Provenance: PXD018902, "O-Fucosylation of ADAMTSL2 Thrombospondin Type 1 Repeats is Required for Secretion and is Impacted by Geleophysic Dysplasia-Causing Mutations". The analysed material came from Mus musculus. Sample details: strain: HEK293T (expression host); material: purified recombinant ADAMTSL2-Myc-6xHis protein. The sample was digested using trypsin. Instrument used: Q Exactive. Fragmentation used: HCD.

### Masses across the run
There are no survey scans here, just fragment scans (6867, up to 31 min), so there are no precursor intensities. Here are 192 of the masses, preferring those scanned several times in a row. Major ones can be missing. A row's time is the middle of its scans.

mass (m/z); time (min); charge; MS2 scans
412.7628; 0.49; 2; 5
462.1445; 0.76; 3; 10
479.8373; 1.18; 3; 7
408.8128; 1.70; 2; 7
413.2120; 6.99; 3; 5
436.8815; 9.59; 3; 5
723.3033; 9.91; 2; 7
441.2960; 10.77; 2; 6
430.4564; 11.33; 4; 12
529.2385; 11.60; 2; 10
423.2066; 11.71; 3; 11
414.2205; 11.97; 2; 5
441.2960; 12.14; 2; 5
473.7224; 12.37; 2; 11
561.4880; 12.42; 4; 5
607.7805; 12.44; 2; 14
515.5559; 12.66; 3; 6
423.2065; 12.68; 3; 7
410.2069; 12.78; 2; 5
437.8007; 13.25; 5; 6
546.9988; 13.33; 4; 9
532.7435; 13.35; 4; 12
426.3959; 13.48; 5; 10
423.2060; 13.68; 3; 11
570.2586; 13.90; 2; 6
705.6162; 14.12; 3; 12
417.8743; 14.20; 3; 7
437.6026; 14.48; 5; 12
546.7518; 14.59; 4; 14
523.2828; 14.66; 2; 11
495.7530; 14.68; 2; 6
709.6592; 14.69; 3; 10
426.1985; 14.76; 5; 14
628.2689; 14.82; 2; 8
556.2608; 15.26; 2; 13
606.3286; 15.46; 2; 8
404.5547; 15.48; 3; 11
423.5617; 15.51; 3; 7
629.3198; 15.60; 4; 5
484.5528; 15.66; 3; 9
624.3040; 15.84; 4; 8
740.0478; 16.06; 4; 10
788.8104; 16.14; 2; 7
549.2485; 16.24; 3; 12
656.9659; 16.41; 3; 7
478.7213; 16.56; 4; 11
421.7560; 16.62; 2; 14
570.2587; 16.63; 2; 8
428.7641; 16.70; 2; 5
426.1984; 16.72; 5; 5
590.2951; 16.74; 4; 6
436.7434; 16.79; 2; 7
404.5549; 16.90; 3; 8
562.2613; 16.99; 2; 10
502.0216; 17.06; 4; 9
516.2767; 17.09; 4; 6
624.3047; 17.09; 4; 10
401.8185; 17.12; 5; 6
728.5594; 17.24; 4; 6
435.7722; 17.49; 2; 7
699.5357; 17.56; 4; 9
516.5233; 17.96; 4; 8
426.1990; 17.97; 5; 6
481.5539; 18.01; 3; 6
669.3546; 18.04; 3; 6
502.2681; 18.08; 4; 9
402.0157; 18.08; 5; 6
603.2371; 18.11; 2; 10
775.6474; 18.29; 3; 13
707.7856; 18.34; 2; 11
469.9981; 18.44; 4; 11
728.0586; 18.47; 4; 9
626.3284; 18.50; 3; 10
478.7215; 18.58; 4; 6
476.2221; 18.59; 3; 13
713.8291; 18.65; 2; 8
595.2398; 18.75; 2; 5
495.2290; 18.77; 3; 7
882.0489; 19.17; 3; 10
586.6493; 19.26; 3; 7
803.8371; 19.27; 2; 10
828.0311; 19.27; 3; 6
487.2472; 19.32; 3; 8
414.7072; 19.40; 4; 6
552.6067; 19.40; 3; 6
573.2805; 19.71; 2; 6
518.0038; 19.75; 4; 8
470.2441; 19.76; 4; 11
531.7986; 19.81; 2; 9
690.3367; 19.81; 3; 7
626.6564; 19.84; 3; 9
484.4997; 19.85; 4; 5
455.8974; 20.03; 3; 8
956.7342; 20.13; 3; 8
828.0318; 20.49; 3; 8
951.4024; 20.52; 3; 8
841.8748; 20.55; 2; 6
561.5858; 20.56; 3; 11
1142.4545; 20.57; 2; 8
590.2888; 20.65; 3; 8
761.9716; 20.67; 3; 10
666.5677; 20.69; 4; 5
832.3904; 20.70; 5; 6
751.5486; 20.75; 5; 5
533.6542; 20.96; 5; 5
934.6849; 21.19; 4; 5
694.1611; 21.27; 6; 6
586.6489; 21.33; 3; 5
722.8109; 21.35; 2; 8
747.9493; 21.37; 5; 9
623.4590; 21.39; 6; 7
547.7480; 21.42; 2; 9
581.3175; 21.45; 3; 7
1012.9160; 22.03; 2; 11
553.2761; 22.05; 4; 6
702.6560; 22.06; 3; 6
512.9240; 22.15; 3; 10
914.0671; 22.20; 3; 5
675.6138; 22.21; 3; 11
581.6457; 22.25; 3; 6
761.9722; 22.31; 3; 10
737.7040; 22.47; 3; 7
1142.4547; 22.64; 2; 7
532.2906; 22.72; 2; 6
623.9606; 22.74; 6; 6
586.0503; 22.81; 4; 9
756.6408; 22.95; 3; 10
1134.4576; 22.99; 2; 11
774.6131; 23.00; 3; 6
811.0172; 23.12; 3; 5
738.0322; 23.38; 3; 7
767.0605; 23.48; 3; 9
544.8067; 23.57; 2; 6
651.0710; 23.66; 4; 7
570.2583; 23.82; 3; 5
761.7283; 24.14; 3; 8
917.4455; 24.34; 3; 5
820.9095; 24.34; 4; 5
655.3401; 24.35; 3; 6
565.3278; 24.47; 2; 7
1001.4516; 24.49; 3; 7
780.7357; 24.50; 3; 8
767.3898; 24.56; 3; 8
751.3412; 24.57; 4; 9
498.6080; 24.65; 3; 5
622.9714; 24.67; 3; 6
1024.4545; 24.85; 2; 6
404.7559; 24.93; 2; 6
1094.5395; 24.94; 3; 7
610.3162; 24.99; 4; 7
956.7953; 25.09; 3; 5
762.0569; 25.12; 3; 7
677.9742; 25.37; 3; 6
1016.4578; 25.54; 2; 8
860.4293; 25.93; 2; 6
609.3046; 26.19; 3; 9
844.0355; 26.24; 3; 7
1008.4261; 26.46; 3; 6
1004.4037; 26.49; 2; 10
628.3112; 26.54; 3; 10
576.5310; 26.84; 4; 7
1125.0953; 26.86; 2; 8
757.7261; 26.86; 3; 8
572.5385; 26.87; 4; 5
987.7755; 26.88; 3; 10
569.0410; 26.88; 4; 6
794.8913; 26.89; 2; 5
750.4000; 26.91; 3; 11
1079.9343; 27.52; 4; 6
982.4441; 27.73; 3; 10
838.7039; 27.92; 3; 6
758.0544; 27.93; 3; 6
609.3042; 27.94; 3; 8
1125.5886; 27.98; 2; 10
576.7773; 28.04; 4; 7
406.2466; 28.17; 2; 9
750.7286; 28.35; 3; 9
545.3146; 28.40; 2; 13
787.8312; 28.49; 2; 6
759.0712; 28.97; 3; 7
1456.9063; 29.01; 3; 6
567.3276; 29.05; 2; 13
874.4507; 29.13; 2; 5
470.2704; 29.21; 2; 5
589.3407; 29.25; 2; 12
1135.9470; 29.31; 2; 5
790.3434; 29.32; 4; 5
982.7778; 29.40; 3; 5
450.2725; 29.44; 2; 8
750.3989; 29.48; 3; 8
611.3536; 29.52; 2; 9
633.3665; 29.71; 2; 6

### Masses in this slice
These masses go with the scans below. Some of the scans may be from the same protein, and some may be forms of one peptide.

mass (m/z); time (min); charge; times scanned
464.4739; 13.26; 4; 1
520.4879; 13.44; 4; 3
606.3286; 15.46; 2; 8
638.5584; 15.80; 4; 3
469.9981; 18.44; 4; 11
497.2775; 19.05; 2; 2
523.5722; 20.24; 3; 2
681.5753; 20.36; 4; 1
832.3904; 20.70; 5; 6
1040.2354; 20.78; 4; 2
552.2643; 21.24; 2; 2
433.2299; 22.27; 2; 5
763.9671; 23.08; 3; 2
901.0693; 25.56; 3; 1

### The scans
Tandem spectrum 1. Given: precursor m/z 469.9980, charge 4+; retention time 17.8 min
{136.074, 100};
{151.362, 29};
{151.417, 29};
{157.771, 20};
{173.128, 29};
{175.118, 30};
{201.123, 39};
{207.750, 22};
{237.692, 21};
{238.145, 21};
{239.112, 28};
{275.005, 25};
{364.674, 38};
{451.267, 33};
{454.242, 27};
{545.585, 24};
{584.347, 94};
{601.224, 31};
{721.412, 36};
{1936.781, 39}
Fragment annotation: none
Proposed sequence: no peptide assigned

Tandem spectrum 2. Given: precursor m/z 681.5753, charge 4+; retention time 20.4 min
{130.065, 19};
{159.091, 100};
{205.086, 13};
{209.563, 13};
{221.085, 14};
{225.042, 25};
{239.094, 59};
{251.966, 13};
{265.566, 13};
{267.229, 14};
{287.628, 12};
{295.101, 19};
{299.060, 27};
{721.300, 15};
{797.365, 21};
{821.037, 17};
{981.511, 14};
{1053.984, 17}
Fragment annotation: none
Proposed sequence: not identified

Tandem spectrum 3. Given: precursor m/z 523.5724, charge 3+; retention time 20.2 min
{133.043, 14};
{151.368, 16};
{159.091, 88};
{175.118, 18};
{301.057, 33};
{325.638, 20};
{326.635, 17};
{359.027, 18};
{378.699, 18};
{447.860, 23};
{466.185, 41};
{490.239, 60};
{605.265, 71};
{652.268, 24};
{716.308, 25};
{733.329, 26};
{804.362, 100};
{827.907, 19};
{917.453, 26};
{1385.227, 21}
Fragment annotation: 175.118 (y1 +R), 490.239 (y3 +WE), 605.265 (y4 +D), 733.329 (y5 +Q), 804.362 (y6 +A), 917.453 (y7 +L), 466.185 (b4), 652.268 (b5 +W), 326.635 (b5(2+)), 133.043 (a1), 159.091 (immonium W)
Proposed sequence: C(cam)PAHWLAQDWER
Assignment confidence: confident

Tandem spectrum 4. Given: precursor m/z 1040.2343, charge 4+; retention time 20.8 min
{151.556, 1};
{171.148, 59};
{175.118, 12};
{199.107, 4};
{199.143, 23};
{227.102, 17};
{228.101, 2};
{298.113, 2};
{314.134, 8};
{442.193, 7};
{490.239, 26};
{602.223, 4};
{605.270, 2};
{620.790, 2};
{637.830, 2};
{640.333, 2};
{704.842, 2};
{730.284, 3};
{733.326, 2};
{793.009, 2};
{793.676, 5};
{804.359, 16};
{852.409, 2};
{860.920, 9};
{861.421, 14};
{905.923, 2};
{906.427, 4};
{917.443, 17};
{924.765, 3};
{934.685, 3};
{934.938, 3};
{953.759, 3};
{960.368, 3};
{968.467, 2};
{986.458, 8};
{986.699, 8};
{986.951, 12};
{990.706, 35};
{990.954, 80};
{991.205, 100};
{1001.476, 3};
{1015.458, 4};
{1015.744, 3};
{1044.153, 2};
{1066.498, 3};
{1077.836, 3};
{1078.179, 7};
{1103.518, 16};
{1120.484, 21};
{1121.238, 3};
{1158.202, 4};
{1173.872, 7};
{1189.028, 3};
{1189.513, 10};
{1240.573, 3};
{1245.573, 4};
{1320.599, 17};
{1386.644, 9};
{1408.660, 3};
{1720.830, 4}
Relative to scan 3, this peptide measures about 2589.21 Da heavier. Shared peaks include that scan's y1, y3, y4, y5, y6 and y7.
Fragment annotation: 175.118 (y1 +R), 490.239 (y3 +WE), 605.270 (y4 +D), 733.326 (y5 +Q), 804.359 (y6 +A), 917.443 (y7 +L), 1103.518 (y8 +W), 1240.573 (y9 +H), 620.790 (y9(2+)), 1408.660 (y11 +PA), 704.842 (y11(2+)), 905.923 (y14(2+) +KNC(cam)), 1120.484 (y18(2+)), 1189.028 (y19(2+) +H), 793.009 (y19(3+)), 1245.573 (y20(2+) +I), 1320.599 (y33(3+)), 990.706 (y33(4+)), 199.143 (b2 +VV), 640.333 (b6), 171.148 (a2), 1386.644 (precursor(3+)), 314.134 (internal-PES), 442.193 (internal-PESQ), 602.223 (internal-PESQC(cam)), 730.284 (internal-PESQC(cam)Q), 906.427 (y14(2+) 13C), 990.954 (y33(4+) 13C), 991.205 (y33(4+) 13C2)
Proposed sequence: VVPESQC(cam)QTETKPLAIHPC(cam)GDKNC(cam)PAHWLAQDWER
Assignment confidence: fairly confident

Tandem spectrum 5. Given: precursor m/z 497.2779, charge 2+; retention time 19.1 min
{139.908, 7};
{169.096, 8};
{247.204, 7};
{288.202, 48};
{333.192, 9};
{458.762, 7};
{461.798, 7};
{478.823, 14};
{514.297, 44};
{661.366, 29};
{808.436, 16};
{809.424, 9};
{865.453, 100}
Fragment annotation: 514.297 (y4), 661.366 (y5 +F), 865.453 (y7 +FG), 333.192 (b3 +KFG)
Proposed sequence: KFGFELPR
Assignment confidence: tentative
Other possibilities: KGFFELPR - doubtful
The order of two neighbouring residues is in doubt.

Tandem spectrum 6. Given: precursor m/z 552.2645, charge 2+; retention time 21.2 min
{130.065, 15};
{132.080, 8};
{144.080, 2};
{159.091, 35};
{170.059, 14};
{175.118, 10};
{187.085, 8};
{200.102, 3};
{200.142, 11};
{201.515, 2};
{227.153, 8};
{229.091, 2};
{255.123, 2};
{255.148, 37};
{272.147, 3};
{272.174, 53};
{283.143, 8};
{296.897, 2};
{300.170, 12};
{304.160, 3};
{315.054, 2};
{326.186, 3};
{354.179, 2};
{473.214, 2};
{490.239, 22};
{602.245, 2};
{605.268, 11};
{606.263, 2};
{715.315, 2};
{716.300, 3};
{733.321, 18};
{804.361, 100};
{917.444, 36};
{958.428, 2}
Compared with scan 3, the neutral mass is about 465.18 Da lighter. Shared peaks include that scan's y1, y3, y4, y5, y6 and y7.
Fragment annotation: 175.118 (y1 +R), 304.160 (y2 +E), 490.239 (y3 +W), 605.268 (y4 +D), 733.321 (y5 +Q), 804.361 (y6 +A), 917.444 (y7 +L), 300.170 (b2 +WL), 473.214 (y3-17), 715.315 (y5-18), 716.300 (y5-17), 272.174 (a2), 200.102 (internal-AQ), 159.091 (immonium W)
Proposed sequence: WLAQDWER
Assignment confidence: confident

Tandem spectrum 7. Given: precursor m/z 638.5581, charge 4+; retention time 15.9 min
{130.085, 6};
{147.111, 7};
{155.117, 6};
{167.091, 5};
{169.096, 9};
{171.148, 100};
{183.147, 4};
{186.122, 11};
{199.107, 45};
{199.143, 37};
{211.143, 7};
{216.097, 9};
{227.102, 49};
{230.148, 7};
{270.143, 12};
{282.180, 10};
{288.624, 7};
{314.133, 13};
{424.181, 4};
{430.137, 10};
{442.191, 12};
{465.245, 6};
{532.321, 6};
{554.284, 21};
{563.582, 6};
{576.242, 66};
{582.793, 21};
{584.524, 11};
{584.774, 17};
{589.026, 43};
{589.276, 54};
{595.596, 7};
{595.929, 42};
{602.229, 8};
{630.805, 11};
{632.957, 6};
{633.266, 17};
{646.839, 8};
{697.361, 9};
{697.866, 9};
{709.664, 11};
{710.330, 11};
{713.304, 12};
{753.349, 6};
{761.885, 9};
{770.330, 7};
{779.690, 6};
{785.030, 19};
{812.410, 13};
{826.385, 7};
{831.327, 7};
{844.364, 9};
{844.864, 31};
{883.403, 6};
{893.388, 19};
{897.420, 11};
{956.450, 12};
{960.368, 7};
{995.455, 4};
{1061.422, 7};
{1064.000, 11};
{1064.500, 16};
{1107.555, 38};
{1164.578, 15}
Relative to scan 4, this peptide measures about 1606.70 Da lighter. The peaks in common include scan 4's b2. Shifted by that mass, divided by the ion's charge: that scan's y33(3+) to 785.030 (y20(3+) here), y33(4+) to 589.026 (y20(4+) here).
Fragment annotation: 147.111 (y1 +K), 576.242 (y5), 288.624 (y5(2+)), 713.304 (y6 +H), 826.385 (y7 +I), 897.420 (y8 +A), 1107.555 (y10 +PL), 554.284 (y10(2+)), 646.839 (y11(2+) +K(cam)), 697.361 (y12(2+) +T), 465.245 (y12(3+)), 761.885 (y13(2+) +E), 812.410 (y14(2+) +T), 956.450 (y16(2+) +C(cam)Q), 1064.000 (y18(2+) +SQ), 709.664 (y18(3+)), 785.030 (y20(3+) +PE), 589.026 (y20(4+)), 199.143 (b2 +VV), 130.085 (y1-17), 171.148 (a2), 282.180 (internal-PLA), 314.133 (internal-PES), 430.137 (internal-PC(cam)GD), 442.191 (internal-PESQ), 532.321 (internal-PLAIH), 589.276 (y20(4+) 13C), 697.866 (y12(2+) 13C), 1064.500 (y18(2+) 13C)
Proposed sequence: VVPESQC(cam)QTETK(cam)PLAIHPC(cam)GDK
Assignment confidence: leaning

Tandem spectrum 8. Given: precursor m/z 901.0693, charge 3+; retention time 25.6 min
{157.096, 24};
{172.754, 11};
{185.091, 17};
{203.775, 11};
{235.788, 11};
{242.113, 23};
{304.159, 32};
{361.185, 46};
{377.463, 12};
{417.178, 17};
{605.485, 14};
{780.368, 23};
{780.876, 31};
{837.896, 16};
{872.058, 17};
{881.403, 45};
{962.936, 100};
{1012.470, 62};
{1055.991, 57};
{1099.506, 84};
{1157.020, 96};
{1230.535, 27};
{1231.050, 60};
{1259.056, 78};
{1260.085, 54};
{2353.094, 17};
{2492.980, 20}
Fragment annotation: 304.159 (y2 +ER), 780.368 (y13(2+)), 837.896 (y14(2+) +D), 881.403 (y15(2+) +S), 962.936 (y16(2+) +Y), 1012.470 (y17(2+) +V), 1055.991 (y18(2+) +S), 1099.506 (y19(2+) +S), 1157.020 (y20(2+) +D), 1230.535 (y21(2+) +F), 1259.056 (y22(2+) +G), 872.058 (y23(3+) +P), 185.091 (b2 +SP), 242.113 (b3 +G), 157.096 (a2), 417.178 (internal-PGFD), 780.876 (y13(2+) 13C)
Proposed sequence: SPGFDSSVYSDLC(cam)EATEAVRPEER
Assignment confidence: fairly confident

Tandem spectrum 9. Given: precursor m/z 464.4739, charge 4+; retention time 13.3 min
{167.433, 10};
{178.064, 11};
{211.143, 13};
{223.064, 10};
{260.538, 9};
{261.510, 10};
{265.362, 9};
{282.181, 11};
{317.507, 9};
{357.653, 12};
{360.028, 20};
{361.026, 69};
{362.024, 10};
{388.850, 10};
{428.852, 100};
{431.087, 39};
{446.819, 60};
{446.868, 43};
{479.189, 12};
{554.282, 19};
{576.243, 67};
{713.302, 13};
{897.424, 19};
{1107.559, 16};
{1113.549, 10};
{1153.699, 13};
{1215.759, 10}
Fragment annotation: 479.189 (y4), 576.243 (y5 +P), 713.302 (y6 +H), 897.424 (y8 +AI), 1107.559 (y10 +PL), 554.282 (y10(2+)), 282.181 (internal-PLA)
Proposed sequence: C(cam)QTETKPLAIHPC(cam)GDK
Assignment confidence: fairly confident

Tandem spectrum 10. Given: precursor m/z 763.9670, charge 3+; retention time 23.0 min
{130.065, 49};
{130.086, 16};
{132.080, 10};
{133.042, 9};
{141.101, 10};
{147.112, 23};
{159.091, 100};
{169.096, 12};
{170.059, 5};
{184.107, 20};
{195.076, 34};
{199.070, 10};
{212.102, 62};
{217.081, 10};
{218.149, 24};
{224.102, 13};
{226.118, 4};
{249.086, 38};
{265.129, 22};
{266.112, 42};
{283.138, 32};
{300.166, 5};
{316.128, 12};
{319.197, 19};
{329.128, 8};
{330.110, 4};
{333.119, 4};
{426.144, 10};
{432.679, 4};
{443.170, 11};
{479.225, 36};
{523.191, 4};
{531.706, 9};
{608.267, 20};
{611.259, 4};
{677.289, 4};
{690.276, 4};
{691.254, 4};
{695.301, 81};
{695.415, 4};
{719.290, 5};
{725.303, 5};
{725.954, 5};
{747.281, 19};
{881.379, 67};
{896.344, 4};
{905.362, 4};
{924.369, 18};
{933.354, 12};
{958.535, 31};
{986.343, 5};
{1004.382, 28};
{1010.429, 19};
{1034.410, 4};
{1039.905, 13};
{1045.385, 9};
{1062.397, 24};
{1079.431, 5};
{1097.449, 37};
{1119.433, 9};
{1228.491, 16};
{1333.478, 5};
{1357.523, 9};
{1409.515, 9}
Fragment annotation: none
Proposed sequence: not identified

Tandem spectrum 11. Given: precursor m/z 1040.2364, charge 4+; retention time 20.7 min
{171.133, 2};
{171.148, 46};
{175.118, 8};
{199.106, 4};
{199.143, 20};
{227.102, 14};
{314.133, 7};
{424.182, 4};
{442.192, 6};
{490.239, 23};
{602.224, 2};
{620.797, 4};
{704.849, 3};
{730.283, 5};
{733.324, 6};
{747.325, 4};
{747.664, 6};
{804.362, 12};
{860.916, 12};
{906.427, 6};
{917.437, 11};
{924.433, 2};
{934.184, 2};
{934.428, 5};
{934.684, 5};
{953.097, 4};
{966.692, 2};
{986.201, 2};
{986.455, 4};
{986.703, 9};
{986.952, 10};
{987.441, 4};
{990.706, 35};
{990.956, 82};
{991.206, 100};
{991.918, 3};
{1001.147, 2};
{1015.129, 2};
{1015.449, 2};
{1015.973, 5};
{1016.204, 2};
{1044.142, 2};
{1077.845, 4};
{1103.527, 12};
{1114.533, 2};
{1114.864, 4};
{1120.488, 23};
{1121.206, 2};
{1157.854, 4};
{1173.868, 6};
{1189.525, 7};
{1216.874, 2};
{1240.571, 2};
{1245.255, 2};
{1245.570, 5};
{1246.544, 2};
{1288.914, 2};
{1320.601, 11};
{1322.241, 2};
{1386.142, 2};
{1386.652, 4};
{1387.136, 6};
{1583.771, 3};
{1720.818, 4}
The same precursor as scan 4 and at about the same time. Recurring here: scan 4's y8, y9, y9(2+), y11(2+), y18(2+), y20(2+), y33(3+) and y33(4+).
Fragment annotation: 175.118 (y1 +R), 490.239 (y3 +WE), 733.324 (y5 +QD), 804.362 (y6 +A), 917.437 (y7 +L), 1103.527 (y8 +W), 1240.571 (y9 +H), 620.797 (y9(2+)), 704.849 (y11(2+) +PA), 1120.488 (y18(2+)), 747.325 (y18(3+)), 1245.570 (y20(2+) +IH), 1386.142 (y23(2+) +PLA), 924.433 (y23(3+)), 1245.255 (y31(3+)), 1320.601 (y33(3+) +PE), 990.706 (y33(4+)), 199.143 (b2 +VV), 171.148 (a2), 1386.652 (precursor(3+)), 314.133 (internal-PES), 442.192 (internal-PESQ), 602.224 (internal-PESQC(cam)), 730.283 (internal-PESQC(cam)Q), 747.664 (y18(3+) 13C), 990.956 (y33(4+) 13C), 991.206 (y33(4+) 13C2)
Proposed sequence: VVPESQC(cam)QTETKPLAIHPC(cam)GDKNC(cam)PAHWLAQDWER
Assignment confidence: fairly confident

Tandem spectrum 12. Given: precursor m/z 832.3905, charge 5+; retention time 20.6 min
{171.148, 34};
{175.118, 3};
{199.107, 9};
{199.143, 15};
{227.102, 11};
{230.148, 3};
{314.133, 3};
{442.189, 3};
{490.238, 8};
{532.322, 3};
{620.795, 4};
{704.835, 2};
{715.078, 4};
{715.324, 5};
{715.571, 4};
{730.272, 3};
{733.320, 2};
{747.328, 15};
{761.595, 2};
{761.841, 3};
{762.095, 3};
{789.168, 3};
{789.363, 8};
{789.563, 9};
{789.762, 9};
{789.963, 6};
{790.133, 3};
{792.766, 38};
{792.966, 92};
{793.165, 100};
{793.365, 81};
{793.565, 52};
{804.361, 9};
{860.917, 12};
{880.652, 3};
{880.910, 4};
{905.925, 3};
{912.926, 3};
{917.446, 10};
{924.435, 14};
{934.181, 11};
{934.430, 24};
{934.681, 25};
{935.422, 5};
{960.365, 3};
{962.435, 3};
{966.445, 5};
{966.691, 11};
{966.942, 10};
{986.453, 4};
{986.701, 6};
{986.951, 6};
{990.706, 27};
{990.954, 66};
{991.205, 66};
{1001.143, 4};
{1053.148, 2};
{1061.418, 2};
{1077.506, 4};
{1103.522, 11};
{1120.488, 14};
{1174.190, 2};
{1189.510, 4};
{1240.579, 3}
Same neutral mass as scan 11, at another charge and at about the same time. The peaks in common include scan 11's y7, y8, y9, y9(2+), y11(2+), y18(2+), y18(3+) and y23(3+).
Fragment annotation: 175.118 (y1 +R), 490.238 (y3 +WE), 733.320 (y5 +QD), 804.361 (y6 +A), 917.446 (y7 +L), 1103.522 (y8 +W), 1240.579 (y9 +H), 620.795 (y9(2+)), 704.835 (y11(2+) +PA), 905.925 (y14(2+) +KNC(cam)), 1120.488 (y18(2+)), 747.328 (y18(3+)), 924.435 (y23(3+)), 1077.506 (y27(3+)), 792.766 (y33(5+)), 199.143 (b2 +VV), 171.148 (a2), 792.966 (y33(5+) 13C), 793.165 (y33(5+) 13C2), 793.365 (y33(5+) 13C3)
Proposed sequence: VVPESQC(cam)QTETKPLAIHPC(cam)GDKNC(cam)PAHWLAQDWER
Assignment confidence: fairly confident

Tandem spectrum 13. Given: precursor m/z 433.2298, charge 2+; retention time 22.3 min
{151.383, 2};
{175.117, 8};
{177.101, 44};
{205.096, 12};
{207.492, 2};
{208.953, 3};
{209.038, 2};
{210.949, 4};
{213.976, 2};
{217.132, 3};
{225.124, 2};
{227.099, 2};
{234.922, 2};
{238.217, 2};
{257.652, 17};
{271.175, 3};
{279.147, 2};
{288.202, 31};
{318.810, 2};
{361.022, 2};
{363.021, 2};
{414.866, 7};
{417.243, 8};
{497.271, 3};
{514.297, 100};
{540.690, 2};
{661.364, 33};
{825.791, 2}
Fragment annotation: 175.117 (y1 +R), 514.297 (y4 +ELP), 257.652 (y4(2+)), 661.364 (y5 +F), 205.096 (b2 +FG), 497.271 (y4-17), 177.101 (a2)
Proposed sequence: FGFELPR
Assignment confidence: leaning

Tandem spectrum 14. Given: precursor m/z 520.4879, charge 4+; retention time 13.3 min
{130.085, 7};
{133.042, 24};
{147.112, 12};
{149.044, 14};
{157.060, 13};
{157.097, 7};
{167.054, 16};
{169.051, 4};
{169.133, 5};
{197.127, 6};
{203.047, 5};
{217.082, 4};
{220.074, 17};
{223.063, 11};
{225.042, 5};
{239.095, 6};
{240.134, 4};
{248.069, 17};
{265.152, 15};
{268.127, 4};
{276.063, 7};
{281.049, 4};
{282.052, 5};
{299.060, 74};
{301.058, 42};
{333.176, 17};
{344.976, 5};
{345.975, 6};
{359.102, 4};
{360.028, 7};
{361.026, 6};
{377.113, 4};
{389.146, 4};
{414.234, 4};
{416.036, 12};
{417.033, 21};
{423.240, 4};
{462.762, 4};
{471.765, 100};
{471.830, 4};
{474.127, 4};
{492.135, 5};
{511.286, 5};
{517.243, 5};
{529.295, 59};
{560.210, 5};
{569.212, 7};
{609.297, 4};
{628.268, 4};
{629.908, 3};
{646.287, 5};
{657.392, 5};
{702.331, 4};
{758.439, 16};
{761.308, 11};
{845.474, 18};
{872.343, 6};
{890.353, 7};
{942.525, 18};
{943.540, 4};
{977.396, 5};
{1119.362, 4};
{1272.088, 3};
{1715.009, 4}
Fragment annotation: 147.112 (y1 +K), 333.176 (y3 +GE), 529.295 (y5 +PV), 265.152 (y5(2+)), 657.392 (y6 +K), 758.439 (y7 +T), 845.474 (y8 +S), 423.240 (y8(2+)), 942.525 (y9 +P), 471.765 (y9(2+)), 609.297 (y11(2+) +C(cam)D), 248.069 (b2 +C(cam)S), 377.113 (b3 +E), 492.135 (b4 +D), 569.212 (b9(2+)), 130.085 (y1-17), 414.234 (y4-18), 511.286 (y5-18), 462.762 (y9-18(2+)), 359.102 (b3-18), 474.127 (b4-18), 560.210 (b9-18(2+)), 133.042 (a1), 220.074 (a2), 157.097 (internal-VG), 169.133 (internal-PV-28), 197.127 (internal-PV), 217.082 (internal-SE), 276.063 (internal-C(cam)D), 389.146 (internal-LC(cam)D), 517.243 (internal-KLC(cam)D)
Proposed sequence: C(cam)SEDEKLC(cam)DPSTKPVGEK
Assignment confidence: confident

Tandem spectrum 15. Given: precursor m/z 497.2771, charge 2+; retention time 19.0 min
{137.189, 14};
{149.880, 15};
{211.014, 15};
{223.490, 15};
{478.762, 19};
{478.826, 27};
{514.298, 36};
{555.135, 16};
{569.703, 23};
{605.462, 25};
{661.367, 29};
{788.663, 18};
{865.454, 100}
Fragment annotation: 514.298 (y4), 661.367 (y5 +F), 865.454 (y7 +FG)
Proposed sequence: KFGFELPR
Assignment confidence: leaning

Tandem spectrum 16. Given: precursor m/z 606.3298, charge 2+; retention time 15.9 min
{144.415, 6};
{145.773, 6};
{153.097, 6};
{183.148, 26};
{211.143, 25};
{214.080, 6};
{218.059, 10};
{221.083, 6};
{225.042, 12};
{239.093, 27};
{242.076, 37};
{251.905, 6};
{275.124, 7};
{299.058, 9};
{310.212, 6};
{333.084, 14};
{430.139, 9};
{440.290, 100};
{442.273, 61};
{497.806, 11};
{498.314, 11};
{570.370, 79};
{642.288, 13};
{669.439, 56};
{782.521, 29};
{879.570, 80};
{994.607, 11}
Fragment annotation: 442.273 (y4), 570.370 (y5 +K), 669.439 (y6 +V), 782.521 (y7 +L), 879.570 (y8 +P), 440.290 (y8(2+)), 994.607 (y9 +D), 497.806 (y9(2+)), 218.059 (b2 +GC(cam)), 333.084 (b3 +D), 430.139 (b4 +P), 642.288 (b6 +LV), 183.148 (internal-PL-28), 211.143 (internal-PL), 310.212 (internal-PLV)
Proposed sequence: GC(cam)DPLVKPVGR(me)
Assignment confidence: leaning
Other possibilities: GC(cam)DPLVK(me)PVGR - doubtful
Too few site-determining ions to place the modification firmly.

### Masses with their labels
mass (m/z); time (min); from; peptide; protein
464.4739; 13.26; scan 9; C(cam)QTETKPLAIHPC(cam)GDK; Adamtsl2
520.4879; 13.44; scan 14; C(cam)SEDEKLC(cam)DPSTKPVGEK; Adamtsl2
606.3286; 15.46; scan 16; GC(cam)DPLVKPVGR(me) (site uncertain); Adamtsl2
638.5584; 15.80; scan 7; VVPESQC(cam)QTETK(cam)PLAIHPC(cam)GDK (uncertain); Adamtsl2, if the peptide is right
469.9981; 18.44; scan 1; not assigned; -
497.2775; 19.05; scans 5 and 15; KFGFELPR (uncertain); Txnip, if the peptide is right
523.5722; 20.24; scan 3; C(cam)PAHWLAQDWER; Adamtsl2
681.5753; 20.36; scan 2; not assigned; -
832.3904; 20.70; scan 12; VVPESQC(cam)QTETKPLAIHPC(cam)GDKNC(cam)PAHWLAQDWER; Adamtsl2
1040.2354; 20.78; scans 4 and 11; VVPESQC(cam)QTETKPLAIHPC(cam)GDKNC(cam)PAHWLAQDWER; Adamtsl2
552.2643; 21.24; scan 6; WLAQDWER; Adamtsl2
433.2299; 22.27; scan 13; FGFELPR (uncertain); Txnip, if the peptide is right
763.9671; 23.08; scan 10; not assigned; -
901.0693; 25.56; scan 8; SPGFDSSVYSDLC(cam)EATEAVRPEER; Adamtsl2

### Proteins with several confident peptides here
- Scans 3, 4, 6, 8, 9, 11, 12, 14 and 16: 7 peptides of ADAMTS-like protein 2 (Adamtsl2, Q7TSK7). These scans cover residues 660-683, 719-736, 777-811 and 895-905 of its 957 residues. Scan 7 may belong here too.